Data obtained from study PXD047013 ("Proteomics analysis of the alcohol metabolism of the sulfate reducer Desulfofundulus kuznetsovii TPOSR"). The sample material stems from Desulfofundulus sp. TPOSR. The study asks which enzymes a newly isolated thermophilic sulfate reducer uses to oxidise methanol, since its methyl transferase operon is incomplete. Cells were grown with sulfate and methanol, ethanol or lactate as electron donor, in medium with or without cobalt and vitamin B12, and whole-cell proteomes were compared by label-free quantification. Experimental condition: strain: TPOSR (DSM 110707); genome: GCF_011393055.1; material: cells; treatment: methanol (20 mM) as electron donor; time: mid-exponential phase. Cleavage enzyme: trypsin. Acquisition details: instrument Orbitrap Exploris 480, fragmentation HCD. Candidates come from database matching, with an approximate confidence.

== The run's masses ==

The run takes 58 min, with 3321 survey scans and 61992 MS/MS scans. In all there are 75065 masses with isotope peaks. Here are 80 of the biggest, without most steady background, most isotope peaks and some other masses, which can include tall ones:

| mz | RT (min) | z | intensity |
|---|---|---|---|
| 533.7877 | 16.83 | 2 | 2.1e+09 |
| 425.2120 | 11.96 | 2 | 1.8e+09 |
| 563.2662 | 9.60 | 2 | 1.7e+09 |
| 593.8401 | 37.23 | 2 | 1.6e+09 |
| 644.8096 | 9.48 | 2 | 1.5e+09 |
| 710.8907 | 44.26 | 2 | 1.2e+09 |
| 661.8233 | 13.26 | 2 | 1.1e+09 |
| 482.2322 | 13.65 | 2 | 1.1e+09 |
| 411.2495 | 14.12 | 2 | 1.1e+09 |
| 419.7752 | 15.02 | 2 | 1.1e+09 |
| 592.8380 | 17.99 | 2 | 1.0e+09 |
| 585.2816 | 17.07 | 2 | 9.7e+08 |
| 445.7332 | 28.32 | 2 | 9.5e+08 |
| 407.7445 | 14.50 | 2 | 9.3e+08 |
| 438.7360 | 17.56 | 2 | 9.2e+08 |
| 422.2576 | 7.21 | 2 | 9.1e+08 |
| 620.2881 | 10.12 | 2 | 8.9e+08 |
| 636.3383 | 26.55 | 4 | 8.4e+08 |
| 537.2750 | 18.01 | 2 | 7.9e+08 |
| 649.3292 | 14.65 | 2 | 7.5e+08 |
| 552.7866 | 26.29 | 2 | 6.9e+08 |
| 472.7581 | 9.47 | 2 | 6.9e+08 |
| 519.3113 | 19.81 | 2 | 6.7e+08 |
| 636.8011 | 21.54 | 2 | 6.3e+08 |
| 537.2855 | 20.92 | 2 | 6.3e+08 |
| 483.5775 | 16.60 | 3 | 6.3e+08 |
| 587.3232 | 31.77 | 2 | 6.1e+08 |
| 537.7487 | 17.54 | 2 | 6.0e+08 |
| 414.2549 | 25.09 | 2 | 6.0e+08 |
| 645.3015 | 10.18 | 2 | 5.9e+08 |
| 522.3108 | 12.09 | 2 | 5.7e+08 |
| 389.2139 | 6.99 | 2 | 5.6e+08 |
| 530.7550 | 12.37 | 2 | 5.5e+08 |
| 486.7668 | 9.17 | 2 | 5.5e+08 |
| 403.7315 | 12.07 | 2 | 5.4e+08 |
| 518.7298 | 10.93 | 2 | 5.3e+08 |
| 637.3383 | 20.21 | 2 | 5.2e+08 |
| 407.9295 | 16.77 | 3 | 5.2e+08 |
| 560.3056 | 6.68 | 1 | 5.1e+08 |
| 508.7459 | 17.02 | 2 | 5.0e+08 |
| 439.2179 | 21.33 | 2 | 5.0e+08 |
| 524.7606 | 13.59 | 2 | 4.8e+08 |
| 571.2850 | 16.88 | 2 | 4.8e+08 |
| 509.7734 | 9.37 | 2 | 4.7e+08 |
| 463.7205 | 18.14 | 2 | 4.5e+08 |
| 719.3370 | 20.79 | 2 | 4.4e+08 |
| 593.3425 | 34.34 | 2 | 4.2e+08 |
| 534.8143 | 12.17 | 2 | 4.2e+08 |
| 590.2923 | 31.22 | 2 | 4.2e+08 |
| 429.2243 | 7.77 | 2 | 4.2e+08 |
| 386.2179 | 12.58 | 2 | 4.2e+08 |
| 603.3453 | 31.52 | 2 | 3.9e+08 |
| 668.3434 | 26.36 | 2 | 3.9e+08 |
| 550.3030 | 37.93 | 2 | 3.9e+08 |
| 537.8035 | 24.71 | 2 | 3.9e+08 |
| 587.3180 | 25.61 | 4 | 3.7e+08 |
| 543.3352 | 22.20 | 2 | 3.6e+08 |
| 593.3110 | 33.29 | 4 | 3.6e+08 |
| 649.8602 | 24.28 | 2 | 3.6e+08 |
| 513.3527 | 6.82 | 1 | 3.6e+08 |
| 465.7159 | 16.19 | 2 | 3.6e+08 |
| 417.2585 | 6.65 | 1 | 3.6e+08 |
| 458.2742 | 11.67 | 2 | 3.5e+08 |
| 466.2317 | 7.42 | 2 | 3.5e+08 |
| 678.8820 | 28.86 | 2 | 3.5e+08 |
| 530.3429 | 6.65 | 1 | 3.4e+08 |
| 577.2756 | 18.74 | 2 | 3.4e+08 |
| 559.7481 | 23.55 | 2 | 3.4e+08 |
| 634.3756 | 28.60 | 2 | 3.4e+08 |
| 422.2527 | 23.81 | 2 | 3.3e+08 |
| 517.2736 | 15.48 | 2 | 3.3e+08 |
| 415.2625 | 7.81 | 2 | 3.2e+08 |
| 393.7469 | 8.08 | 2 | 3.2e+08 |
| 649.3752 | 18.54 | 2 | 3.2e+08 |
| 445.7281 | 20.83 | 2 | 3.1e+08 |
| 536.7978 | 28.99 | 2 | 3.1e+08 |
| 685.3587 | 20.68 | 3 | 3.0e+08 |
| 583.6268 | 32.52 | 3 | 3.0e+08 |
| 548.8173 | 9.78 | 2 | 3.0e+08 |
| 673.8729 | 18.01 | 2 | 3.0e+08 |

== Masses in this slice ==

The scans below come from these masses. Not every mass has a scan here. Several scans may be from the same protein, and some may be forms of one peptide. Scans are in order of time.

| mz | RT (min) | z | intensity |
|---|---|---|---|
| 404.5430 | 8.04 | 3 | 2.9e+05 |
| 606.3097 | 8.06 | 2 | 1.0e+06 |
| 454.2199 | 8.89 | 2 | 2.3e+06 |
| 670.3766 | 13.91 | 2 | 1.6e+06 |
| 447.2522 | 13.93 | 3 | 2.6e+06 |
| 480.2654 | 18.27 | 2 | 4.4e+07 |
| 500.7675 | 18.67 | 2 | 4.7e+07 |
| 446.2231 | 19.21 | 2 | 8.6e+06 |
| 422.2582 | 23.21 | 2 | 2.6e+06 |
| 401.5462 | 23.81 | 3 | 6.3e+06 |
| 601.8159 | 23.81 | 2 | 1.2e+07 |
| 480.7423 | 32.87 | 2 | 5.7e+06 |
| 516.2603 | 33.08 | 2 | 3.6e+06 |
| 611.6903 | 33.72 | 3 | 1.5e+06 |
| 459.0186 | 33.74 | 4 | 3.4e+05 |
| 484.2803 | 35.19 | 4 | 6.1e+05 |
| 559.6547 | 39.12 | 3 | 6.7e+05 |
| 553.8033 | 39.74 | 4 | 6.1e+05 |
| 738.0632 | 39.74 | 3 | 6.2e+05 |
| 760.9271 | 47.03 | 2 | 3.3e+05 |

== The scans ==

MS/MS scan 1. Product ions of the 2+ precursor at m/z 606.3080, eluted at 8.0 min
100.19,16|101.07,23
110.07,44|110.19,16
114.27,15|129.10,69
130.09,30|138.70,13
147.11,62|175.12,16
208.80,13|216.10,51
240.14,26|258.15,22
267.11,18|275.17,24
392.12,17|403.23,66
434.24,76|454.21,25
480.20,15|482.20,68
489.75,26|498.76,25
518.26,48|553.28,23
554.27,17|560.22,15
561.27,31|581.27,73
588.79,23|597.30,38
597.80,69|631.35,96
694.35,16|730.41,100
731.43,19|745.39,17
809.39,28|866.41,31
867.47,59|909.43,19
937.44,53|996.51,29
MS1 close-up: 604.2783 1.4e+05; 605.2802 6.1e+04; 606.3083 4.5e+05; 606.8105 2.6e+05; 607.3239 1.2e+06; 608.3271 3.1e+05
Rank 1: TNEHVIDGAQK - high
Labelled peaks: 101.07 -> imm Q; 110.07 -> imm H; 129.10 -> y1-H2O; 130.09 -> y1-NH3; 147.11 -> y1; 216.10 -> b2; 258.15 -> y2-NH3; 267.11 -> int EH; 275.17 -> y2; 403.23 -> y4; 434.24 -> y8++; 454.21 -> a4; 482.20 -> b4; 489.75 -> y9-H2O++; 498.76 -> y9++; 518.26 -> y5; 553.28 -> a5; 581.27 -> b5; 597.30 -> p-H2O++; 597.80 -> p-NH3++; 631.35 -> y6; 694.35 -> b6; 730.41 -> y7; 809.39 -> b7; 866.41 -> b8; 867.47 -> y8; 937.44 -> b9; 996.51 -> y9

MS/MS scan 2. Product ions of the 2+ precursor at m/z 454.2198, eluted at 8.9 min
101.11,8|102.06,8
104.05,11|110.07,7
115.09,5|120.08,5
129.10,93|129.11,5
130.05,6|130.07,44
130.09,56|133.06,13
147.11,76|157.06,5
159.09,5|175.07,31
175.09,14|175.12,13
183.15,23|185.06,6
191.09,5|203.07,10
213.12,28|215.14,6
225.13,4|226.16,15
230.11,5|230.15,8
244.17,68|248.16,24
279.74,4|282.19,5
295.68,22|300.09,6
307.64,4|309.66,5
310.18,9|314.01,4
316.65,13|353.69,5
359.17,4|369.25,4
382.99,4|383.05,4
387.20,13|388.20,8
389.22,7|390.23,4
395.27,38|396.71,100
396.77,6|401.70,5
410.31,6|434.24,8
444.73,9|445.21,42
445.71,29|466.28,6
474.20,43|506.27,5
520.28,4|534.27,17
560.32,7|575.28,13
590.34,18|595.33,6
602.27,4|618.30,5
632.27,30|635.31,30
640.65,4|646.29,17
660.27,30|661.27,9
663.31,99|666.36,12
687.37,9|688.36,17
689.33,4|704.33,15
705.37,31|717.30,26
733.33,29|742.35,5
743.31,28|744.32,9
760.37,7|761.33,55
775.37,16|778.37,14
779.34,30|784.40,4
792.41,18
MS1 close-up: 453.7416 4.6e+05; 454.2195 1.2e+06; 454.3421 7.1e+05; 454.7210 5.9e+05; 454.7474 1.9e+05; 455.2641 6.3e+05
Rank 1: DSDRWTK - high
Labelled peaks: 101.11 -> imm K; 129.10 -> y1-H2O; 129.11 -> imm R; 130.09 -> y1-NH3; 147.11 -> y1; 159.09 -> imm W; 175.07 -> a2; 185.06 -> b2-H2O; 203.07 -> b2; 230.15 -> y2-H2O; 248.16 -> y2; 295.68 -> y4++; 300.09 -> b3-H2O; 388.20 -> y6-NH3++; 396.71 -> y6++; 434.24 -> y3; 445.21 -> p-H2O++; 445.71 -> p-NH3++; 474.20 -> b4; 590.34 -> y4; 660.27 -> b5; 687.37 -> y5-H2O; 705.37 -> y5; 733.33 -> a6; 743.31 -> b6-H2O; 761.33 -> b6; 775.37 -> y6-NH3; 792.41 -> y6

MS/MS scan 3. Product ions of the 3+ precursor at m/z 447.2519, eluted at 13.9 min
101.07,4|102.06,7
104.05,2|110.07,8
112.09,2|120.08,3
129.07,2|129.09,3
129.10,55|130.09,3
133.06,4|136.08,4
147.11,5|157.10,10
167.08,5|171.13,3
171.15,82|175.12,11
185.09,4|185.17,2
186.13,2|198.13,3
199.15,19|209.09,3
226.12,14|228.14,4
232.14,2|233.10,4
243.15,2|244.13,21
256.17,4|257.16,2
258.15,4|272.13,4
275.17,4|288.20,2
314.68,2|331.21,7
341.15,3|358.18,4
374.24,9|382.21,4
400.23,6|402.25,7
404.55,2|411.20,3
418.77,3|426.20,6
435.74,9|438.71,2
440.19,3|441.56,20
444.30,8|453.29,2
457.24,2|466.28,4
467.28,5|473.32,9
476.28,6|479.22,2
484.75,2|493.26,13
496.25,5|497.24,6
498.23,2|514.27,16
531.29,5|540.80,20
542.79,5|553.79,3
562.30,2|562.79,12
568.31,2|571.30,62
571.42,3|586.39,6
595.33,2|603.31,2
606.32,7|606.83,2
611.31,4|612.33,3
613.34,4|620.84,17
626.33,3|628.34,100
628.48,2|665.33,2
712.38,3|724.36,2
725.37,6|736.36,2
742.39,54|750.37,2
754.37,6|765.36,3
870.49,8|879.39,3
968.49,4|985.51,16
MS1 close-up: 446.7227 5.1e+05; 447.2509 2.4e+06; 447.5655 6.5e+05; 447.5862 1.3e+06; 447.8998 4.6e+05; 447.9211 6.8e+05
Rank 1: VVGVDKNPENLR - high
Labelled peaks: 102.06 -> imm E; 112.09 -> imm R-NH3; 129.10 -> int VG-CO; 157.10 -> int VG; 171.15 -> a2; 175.12 -> y1; 199.15 -> b2; 228.14 -> int NL; 243.15 -> int KN; 244.13 -> int DK; 256.17 -> b3; 272.13 -> int GVD; 288.20 -> y2; 314.68 -> y5++; 341.15 -> int NPE; 358.18 -> int DKN; 402.25 -> y3; 435.74 -> y7++; 457.24 -> int VDKN; 484.75 -> y8-NH3++; 493.26 -> y8++; 514.27 -> y4-NH3; 531.29 -> y4; 542.79 -> y9++; 562.30 -> y10-H2O++; 562.79 -> y10-NH3++; 571.30 -> y10++; 611.31 -> y5-NH3; 612.33 -> y11-NH3++; 620.84 -> y11++; 628.34 -> y5; 725.37 -> y6-NH3; 742.39 -> y6; 870.49 -> y7; 968.49 -> y8-NH3; 985.51 -> y8

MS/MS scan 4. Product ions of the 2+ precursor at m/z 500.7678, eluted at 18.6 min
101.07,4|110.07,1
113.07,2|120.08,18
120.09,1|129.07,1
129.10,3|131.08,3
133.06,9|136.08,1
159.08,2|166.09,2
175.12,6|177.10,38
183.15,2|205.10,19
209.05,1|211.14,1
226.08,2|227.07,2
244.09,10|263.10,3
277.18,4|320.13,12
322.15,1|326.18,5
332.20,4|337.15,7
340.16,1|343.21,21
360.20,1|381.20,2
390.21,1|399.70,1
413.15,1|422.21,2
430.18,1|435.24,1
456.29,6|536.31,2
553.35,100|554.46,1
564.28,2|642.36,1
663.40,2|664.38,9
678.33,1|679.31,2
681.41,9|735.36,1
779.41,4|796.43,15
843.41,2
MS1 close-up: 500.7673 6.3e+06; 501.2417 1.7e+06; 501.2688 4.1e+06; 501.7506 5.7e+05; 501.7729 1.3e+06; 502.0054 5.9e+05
Rank 1: GFDQPLPAR - high
Labelled peaks: 101.07 -> imm Q; 120.08 -> imm F; 175.12 -> y1; 177.10 -> a2; 183.15 -> int PL-CO; 205.10 -> b2; 211.14 -> int PL; 244.09 -> int DQ; 263.10 -> int FD; 277.18 -> y5++; 320.13 -> b3; 326.18 -> y3-NH3; 343.21 -> y3; 390.21 -> y7-NH3++; 430.18 -> b4-H2O; 456.29 -> y4; 553.35 -> y5; 664.38 -> y6-NH3; 681.41 -> y6; 779.41 -> y7-NH3; 796.43 -> y7

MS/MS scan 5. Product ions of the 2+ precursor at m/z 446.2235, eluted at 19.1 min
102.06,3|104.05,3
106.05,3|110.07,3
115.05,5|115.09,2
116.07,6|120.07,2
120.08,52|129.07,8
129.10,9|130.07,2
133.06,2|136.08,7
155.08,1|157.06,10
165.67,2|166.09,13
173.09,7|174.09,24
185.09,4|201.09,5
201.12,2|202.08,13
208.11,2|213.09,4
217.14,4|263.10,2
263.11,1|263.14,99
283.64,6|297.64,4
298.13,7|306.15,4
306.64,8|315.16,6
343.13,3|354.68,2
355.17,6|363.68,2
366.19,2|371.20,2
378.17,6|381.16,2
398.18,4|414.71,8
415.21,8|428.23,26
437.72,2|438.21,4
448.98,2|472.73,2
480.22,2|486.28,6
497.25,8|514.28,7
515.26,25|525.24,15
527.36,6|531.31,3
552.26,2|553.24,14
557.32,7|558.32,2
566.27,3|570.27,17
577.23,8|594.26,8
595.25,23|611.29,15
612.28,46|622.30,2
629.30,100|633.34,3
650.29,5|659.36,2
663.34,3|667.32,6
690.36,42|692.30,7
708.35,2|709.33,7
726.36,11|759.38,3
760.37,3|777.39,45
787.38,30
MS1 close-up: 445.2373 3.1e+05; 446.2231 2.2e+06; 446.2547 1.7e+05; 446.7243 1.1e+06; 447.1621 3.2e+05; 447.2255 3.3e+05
Rank 1: NSGRVDPF - high
Labelled peaks: 120.08 -> imm F; 166.09 -> y1; 174.09 -> a2; 185.09 -> int DP-CO; 202.08 -> b2; 208.11 -> b4++; 213.09 -> int DP; 263.14 -> y2; 306.15 -> b6-H2O++; 306.64 -> b6-NH3++; 315.16 -> b6++; 354.68 -> b7-H2O++; 355.17 -> b7-NH3++; 363.68 -> b7++; 371.20 -> int RVD; 378.17 -> y3; 398.18 -> b4-NH3; 415.21 -> b4; 428.23 -> int GRVD; 486.28 -> a5; 497.25 -> b5-NH3; 514.28 -> b5; 611.29 -> b6-H2O; 612.28 -> b6-NH3; 629.30 -> b6; 633.34 -> y5; 690.36 -> y6; 708.35 -> b7-H2O; 709.33 -> b7-NH3; 726.36 -> b7; 759.38 -> y7-H2O; 760.37 -> y7-NH3; 777.39 -> y7

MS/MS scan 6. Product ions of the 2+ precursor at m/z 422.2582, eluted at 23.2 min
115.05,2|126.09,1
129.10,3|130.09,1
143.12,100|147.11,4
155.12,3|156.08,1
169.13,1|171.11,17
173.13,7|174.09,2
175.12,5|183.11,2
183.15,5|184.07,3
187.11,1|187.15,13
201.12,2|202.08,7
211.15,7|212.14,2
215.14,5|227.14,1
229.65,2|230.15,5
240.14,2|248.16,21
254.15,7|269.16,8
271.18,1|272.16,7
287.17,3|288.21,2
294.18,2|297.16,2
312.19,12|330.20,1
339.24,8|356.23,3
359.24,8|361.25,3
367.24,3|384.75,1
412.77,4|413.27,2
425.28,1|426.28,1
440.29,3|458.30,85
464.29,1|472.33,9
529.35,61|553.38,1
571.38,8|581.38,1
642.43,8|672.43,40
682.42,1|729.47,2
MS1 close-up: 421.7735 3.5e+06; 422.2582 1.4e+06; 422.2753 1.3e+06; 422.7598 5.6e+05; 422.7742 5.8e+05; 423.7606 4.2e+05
Rank 1: GGSLGLALR - high
Labelled peaks: 115.05 -> b2; 174.09 -> a3; 175.12 -> y1; 184.07 -> b3-H2O; 202.08 -> b3; 271.18 -> y2-NH3; 288.21 -> y2; 297.16 -> b4-H2O; 356.23 -> y7-H2O++; 359.24 -> y3; 472.33 -> y4; 529.35 -> y5; 642.43 -> y6; 729.47 -> y7

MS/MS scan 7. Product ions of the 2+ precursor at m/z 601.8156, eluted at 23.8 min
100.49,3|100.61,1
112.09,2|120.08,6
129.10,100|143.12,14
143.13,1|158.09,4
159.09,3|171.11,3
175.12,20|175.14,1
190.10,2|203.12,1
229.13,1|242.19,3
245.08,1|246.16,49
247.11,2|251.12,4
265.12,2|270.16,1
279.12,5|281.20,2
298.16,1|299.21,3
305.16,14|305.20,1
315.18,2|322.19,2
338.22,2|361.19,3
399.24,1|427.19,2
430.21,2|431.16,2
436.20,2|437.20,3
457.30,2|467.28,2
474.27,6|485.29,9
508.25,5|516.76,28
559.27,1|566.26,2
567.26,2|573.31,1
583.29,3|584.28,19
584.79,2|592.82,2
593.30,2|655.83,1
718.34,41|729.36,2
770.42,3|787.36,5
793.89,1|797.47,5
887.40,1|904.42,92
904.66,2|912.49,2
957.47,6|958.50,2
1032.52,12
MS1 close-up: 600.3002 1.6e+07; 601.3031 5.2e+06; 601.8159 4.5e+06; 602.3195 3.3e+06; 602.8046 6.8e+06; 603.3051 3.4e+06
Rank 1: GLKWDEIDAR - high
Labelled peaks: 112.09 -> imm R-NH3; 143.12 -> a2; 158.09 -> y1-NH3; 159.09 -> imm W; 171.11 -> b2; 175.12 -> y1; 229.13 -> y2-NH3; 242.19 -> int LK; 245.08 -> int DE; 246.16 -> y2; 281.20 -> b3-H2O; 299.21 -> b3; 315.18 -> int KW; 361.19 -> y3; 430.21 -> int KWD; 431.16 -> int WDE; 457.30 -> a4; 467.28 -> b4-H2O; 474.27 -> y4; 485.29 -> b4; 508.25 -> y8-NH3++; 516.76 -> y8++; 573.31 -> y9++; 583.29 -> b5-NH3; 593.30 -> p-NH3++; 718.34 -> y6; 729.36 -> b6; 887.40 -> y7-NH3; 904.42 -> y7; 957.47 -> b8; 1032.52 -> y8

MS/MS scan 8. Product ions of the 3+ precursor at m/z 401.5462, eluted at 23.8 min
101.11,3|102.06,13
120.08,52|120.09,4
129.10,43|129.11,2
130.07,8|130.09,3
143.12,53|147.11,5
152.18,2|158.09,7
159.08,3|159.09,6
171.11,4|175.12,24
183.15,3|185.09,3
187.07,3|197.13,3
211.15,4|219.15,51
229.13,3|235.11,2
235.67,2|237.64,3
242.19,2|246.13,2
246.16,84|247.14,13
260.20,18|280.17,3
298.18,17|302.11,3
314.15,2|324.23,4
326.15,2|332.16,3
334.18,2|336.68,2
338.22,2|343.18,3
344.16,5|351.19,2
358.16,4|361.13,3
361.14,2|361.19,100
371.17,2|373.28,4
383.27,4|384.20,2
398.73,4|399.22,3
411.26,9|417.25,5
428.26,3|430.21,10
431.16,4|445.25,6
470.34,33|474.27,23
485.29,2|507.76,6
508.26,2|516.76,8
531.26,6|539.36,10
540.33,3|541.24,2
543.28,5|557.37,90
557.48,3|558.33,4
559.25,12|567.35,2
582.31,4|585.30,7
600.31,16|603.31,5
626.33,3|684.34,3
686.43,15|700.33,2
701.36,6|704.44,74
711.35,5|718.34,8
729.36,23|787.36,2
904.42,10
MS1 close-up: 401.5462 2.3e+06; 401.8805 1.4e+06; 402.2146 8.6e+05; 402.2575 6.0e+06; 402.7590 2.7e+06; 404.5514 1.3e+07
The same neutral mass as scan 7, in a different charge state and at about the same time. Shared peaks include scan 7's b6, y1, y2, y3, y4, y6, y7 and y8++.
Rank 1: GLKWDEIDAR - high
Labelled peaks: 101.11 -> imm K; 102.06 -> imm E; 129.11 -> imm R; 143.12 -> a2; 158.09 -> y1-NH3; 159.09 -> imm W; 171.11 -> b2; 175.12 -> y1; 229.13 -> y2-NH3; 237.64 -> y4++; 246.16 -> y2; 343.18 -> y3-H2O; 344.16 -> y3-NH3; 358.16 -> int DEI; 361.19 -> y3; 430.21 -> int KWD; 431.16 -> int WDE; 474.27 -> y4; 485.29 -> b4; 507.76 -> y8-H2O++; 516.76 -> y8++; 559.25 -> int KWDE; 582.31 -> b5-H2O; 585.30 -> y5-H2O; 600.31 -> b5; 603.31 -> y5; 700.33 -> y6-H2O; 711.35 -> b6-H2O; 718.34 -> y6; 729.36 -> b6; 904.42 -> y7

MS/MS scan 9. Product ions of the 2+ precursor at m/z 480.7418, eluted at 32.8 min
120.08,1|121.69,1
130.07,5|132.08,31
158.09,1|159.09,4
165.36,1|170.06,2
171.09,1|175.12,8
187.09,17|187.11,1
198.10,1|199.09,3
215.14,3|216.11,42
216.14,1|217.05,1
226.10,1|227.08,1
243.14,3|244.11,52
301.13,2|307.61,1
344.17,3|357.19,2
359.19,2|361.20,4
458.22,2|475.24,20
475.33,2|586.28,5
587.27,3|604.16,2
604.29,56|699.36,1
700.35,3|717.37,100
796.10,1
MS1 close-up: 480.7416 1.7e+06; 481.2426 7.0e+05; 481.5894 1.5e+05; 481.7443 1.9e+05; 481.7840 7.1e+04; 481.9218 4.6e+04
Rank 1: GWLENWR - high
Labelled peaks: 158.09 -> y1-NH3; 159.09 -> imm W; 175.12 -> y1; 215.14 -> int LE-CO; 216.11 -> a2; 226.10 -> b2-H2O; 243.14 -> int LE; 244.11 -> b2; 301.13 -> int NW; 344.17 -> y2-NH3; 359.19 -> y5++; 361.20 -> y2; 458.22 -> y3-NH3; 475.24 -> y3; 586.28 -> y4-H2O; 587.27 -> y4-NH3; 604.29 -> y4; 699.36 -> y5-H2O; 700.35 -> y5-NH3; 717.37 -> y5

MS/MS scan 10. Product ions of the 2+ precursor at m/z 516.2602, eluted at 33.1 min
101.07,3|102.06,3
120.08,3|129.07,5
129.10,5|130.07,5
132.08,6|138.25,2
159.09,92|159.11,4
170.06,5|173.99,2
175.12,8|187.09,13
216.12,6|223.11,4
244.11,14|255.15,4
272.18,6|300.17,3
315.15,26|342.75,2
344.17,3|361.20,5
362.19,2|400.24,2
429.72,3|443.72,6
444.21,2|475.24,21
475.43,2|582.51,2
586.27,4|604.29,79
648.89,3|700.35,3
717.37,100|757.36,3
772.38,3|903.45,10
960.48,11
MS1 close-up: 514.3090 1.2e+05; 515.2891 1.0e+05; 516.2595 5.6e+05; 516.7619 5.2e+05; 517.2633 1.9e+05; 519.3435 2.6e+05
Against scan 9, the neutral mass is about 71.04 Da heavier. The peaks in common include scan 9's y1, y2, y3, y4 and y5. Shifted by that mass: that scan's b2 to 315.15 (b3 here).
Rank 1: AGWLENWR - high
Labelled peaks: 101.07 -> a2; 102.06 -> imm E; 129.07 -> b2; 159.09 -> imm W; 175.12 -> y1; 216.12 -> int GW-CO; 244.11 -> int GW; 272.18 -> int WL-CO; 300.17 -> int WL; 315.15 -> b3; 344.17 -> y2-NH3; 361.20 -> y2; 443.72 -> y6-NH3++; 475.24 -> y3; 586.27 -> y4-H2O; 604.29 -> y4; 700.35 -> y5-NH3; 717.37 -> y5; 903.45 -> y6; 960.48 -> y7

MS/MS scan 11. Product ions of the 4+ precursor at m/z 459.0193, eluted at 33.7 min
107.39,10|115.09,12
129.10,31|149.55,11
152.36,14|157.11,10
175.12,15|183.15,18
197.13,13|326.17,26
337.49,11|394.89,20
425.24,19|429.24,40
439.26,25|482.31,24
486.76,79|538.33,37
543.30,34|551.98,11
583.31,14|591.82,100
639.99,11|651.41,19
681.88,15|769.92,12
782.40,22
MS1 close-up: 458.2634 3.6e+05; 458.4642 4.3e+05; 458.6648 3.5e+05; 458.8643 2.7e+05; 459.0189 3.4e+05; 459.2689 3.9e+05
Rank 1: VPVEILPIDLEHFRR - high
Labelled peaks: 157.11 -> y1-H2O; 175.12 -> y1; 197.13 -> b2; 326.17 -> int PVE; 394.89 -> y9+++; 425.24 -> b4; 429.24 -> y6++; 439.26 -> int PVEI; 486.76 -> y7++; 538.33 -> b5; 543.30 -> y8++; 583.31 -> y9-NH3++; 591.82 -> y9++; 651.41 -> b6

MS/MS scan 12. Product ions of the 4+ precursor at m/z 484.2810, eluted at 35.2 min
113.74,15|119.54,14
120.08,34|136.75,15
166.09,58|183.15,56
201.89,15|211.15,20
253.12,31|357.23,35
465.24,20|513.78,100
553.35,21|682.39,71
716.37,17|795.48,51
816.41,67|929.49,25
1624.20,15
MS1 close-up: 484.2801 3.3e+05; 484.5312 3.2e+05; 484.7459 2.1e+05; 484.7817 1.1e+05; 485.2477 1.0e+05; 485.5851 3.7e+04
Rank 1: TRVPVEILPIDLEHFR - fairly high
Labelled peaks: 120.08 -> imm F; 183.15 -> int LP-CO; 211.15 -> int LP; 357.23 -> b3; 465.24 -> y7++; 513.78 -> y8++; 553.35 -> b5; 682.39 -> b6; 795.48 -> b7; 816.41 -> y6; 929.49 -> y7

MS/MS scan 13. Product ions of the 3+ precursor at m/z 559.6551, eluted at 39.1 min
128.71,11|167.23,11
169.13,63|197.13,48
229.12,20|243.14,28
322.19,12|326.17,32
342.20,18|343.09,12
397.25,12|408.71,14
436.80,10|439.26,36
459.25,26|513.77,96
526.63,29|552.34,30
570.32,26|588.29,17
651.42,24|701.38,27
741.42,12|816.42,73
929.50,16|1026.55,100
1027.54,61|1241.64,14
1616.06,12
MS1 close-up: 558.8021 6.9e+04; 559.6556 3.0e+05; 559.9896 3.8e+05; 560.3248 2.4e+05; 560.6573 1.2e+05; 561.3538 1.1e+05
Relative to scan 11, the neutral mass is about 156.10 Da lighter. Shared peaks include that scan's b2 and b6. Moved by the same mass, divided by the ion's charge: that scan's y7++ to 408.71 (y6++ here), y9++ to 513.77 (y8++ here).
Rank 1: VPVEILPIDLEHFR - high
Labelled peaks: 169.13 -> a2; 197.13 -> b2; 229.12 -> int VE; 243.14 -> int EI; 322.19 -> y2; 326.17 -> int PVE; 342.20 -> int VEI; 408.71 -> y6++; 459.25 -> y3; 513.77 -> y8++; 526.63 -> y13+++; 552.34 -> int PVEIL; 570.32 -> y9++; 588.29 -> y4; 651.42 -> b6; 701.38 -> y5; 816.42 -> y6; 929.50 -> y7; 1026.55 -> y8

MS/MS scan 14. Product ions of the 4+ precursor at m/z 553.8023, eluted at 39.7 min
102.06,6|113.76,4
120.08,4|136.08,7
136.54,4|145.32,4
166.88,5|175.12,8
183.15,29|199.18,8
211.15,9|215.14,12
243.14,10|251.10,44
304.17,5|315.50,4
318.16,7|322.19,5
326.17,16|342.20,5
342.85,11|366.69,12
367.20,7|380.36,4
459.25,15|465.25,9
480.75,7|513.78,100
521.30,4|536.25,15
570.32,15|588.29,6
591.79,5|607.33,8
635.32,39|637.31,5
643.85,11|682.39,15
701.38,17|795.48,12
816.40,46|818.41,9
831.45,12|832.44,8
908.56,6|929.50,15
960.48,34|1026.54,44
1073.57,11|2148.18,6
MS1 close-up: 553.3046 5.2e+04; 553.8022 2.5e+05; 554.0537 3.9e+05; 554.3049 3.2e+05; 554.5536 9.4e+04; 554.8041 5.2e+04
Compared with scan 12, the neutral mass is about 278.09 Da heavier. The peaks in common include scan 12's y6, y7, y7++ and y8++. Moved by the same mass: scan 12's b3 to 635.32 (b5 here), b5 to 831.45 (b7 here), b6 to 960.48 (b8 here), b7 to 1073.57 (b9 here).
Rank 1: DYTRVPVEILPIDLEHFR - high
Labelled peaks: 102.06 -> imm E; 120.08 -> imm F; 136.08 -> imm Y; 175.12 -> y1; 183.15 -> int LP-CO; 211.15 -> int LP; 215.14 -> int EI-CO; 243.14 -> int EI; 251.10 -> a2; 318.16 -> b5++; 322.19 -> y2; 326.17 -> int PVE; 342.85 -> y8+++; 366.69 -> b6++; 459.25 -> y3; 465.25 -> y7++; 480.75 -> b8++; 513.78 -> y8++; 536.25 -> b4; 570.32 -> y9++; 588.29 -> y4; 635.32 -> b5; 701.38 -> y5; 816.40 -> y6; 831.45 -> b7; 929.50 -> y7; 960.48 -> b8; 1026.54 -> y8; 1073.57 -> b9

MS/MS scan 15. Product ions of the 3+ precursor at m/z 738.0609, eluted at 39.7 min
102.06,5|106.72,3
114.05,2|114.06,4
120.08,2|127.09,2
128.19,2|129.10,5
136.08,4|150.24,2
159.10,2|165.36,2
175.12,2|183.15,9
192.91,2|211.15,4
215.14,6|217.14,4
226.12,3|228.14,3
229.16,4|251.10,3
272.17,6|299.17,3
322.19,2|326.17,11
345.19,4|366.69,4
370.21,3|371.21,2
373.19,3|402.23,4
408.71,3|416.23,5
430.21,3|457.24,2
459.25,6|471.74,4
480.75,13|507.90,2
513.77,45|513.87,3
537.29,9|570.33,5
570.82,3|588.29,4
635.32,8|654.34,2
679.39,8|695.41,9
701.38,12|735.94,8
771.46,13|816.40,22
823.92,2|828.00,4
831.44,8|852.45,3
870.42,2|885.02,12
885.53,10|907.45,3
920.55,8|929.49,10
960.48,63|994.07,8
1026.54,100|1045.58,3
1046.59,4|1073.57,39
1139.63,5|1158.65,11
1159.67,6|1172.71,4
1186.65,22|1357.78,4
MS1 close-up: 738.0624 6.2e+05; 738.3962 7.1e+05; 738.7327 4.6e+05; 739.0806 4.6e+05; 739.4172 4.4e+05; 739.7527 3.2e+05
Same neutral mass as scan 14, in a different charge state and at about the same time. The peaks in common include that scan's y2, y3, y4, y5, y6, y7, y8 and y8++.
Rank 1: DYTRVPVEILPIDLEHFR - fairly high
Labelled peaks: 102.06 -> imm E; 120.08 -> imm F; 136.08 -> imm Y; 175.12 -> y1; 183.15 -> int LP-CO; 211.15 -> int LP; 251.10 -> a2; 322.19 -> y2; 326.17 -> int PVE; 366.69 -> b6++; 408.71 -> y6++; 416.23 -> b7++; 459.25 -> y3; 471.74 -> b8-H2O++; 480.75 -> b8++; 513.77 -> y8++; 537.29 -> b9++; 588.29 -> y4; 635.32 -> b5; 701.38 -> y5; 816.40 -> y6; 831.44 -> b7; 929.49 -> y7; 960.48 -> b8; 1026.54 -> y8; 1045.58 -> a9; 1073.57 -> b9; 1139.63 -> y9; 1186.65 -> b10

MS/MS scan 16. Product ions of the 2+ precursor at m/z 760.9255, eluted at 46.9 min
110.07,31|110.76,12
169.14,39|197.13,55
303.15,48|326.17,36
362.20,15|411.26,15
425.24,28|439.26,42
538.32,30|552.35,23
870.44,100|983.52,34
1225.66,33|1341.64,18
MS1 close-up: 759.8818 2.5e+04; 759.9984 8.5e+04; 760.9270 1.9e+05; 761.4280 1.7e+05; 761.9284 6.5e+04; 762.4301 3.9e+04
Against scan 13, this peptide measures about 156.11 Da lighter. Recurring here: that scan's b2. Shifted by that mass: that scan's y3 to 303.15 (y2 here), y8 to 870.44 (y7 here).
Rank 1: VPVEILPIDLEHF - high
Labelled peaks: 110.07 -> imm H; 169.14 -> a2; 197.13 -> b2; 303.15 -> y2; 326.17 -> int PVE; 425.24 -> b4; 439.26 -> int PVEI; 538.32 -> b5; 552.35 -> int PVEIL; 870.44 -> y7; 983.52 -> y8; 1225.66 -> y10

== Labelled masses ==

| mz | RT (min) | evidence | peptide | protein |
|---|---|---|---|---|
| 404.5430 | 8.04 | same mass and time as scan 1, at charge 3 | TNEHVIDGAQK | Do/DeqQ family serine protease (A0A1M6MHR5) |
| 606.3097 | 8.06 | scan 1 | TNEHVIDGAQK | Do/DeqQ family serine protease (A0A1M6MHR5) |
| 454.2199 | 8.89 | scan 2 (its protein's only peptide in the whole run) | DSDRWTK | NTP pyrophosphatase, house-cleaning of non-canonical NTPs (A0A1M6IWJ7) (rests on one peptide) |
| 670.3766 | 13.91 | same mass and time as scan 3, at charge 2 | VVGVDKNPENLR | Prephenate dehydrogenase (A0A1M6HH76) |
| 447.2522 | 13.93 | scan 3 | VVGVDKNPENLR | Prephenate dehydrogenase (A0A1M6HH76) |
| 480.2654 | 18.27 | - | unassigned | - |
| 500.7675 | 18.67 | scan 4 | GFDQPLPAR | Do/DeqQ family serine protease (A0A1M6MHR5) |
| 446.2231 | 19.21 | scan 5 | NSGRVDPF | Do/DeqQ family serine protease (A0A1M6MHR5) |
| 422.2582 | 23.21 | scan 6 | GGSLGLALR | Prephenate dehydrogenase (A0A1M6HH76) |
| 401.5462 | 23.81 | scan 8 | GLKWDEIDAR | DUF1638 domain-containing protein (A0A1M6GPN2) |
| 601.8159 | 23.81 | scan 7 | GLKWDEIDAR | DUF1638 domain-containing protein (A0A1M6GPN2) |
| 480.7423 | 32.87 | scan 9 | GWLENWR | DUF1638 domain-containing protein (A0A1M6GPN2) |
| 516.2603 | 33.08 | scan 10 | AGWLENWR | DUF1638 domain-containing protein (A0A1M6GPN2) |
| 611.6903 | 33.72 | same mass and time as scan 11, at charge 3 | VPVEILPIDLEHFRR | DUF1638 domain-containing protein (A0A1M6GPN2) |
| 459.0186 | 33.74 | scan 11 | VPVEILPIDLEHFRR | DUF1638 domain-containing protein (A0A1M6GPN2) |
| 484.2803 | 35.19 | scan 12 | TRVPVEILPIDLEHFR | DUF1638 domain-containing protein (A0A1M6GPN2) |
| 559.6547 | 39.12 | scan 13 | VPVEILPIDLEHFR | DUF1638 domain-containing protein (A0A1M6GPN2) |
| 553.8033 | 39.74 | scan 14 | DYTRVPVEILPIDLEHFR | DUF1638 domain-containing protein (A0A1M6GPN2) |
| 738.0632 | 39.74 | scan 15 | DYTRVPVEILPIDLEHFR | DUF1638 domain-containing protein (A0A1M6GPN2) |
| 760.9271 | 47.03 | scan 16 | VPVEILPIDLEHF | DUF1638 domain-containing protein (A0A1M6GPN2) |

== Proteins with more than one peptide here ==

- Scans 1, 4 and 5: 3 peptides of Do/DeqQ family serine protease (SAMN02745219_03434, A0A1M6MHR5, Desulfofundulus thermosubterraneus). These scans cover residues 78-85, 125-135 and 142-150 of its 383 residues.
- Scans 3 and 6: 2 peptides of Prephenate dehydrogenase (SAMN02745219_02017, A0A1M6HH76, Desulfofundulus thermosubterraneus). These scans cover residues 14-22 and 30-41 of its 364 residues.
- Scans 7, 8, 9, 10, 11, 12, 13, 14, 15 and 16: 8 peptides of DUF1638 domain-containing protein (SAMN02745219_01781, A0A1M6GPN2, Desulfofundulus thermosubterraneus). These scans cover residues 108-115, 121-130 and 159-177 of its 188 residues.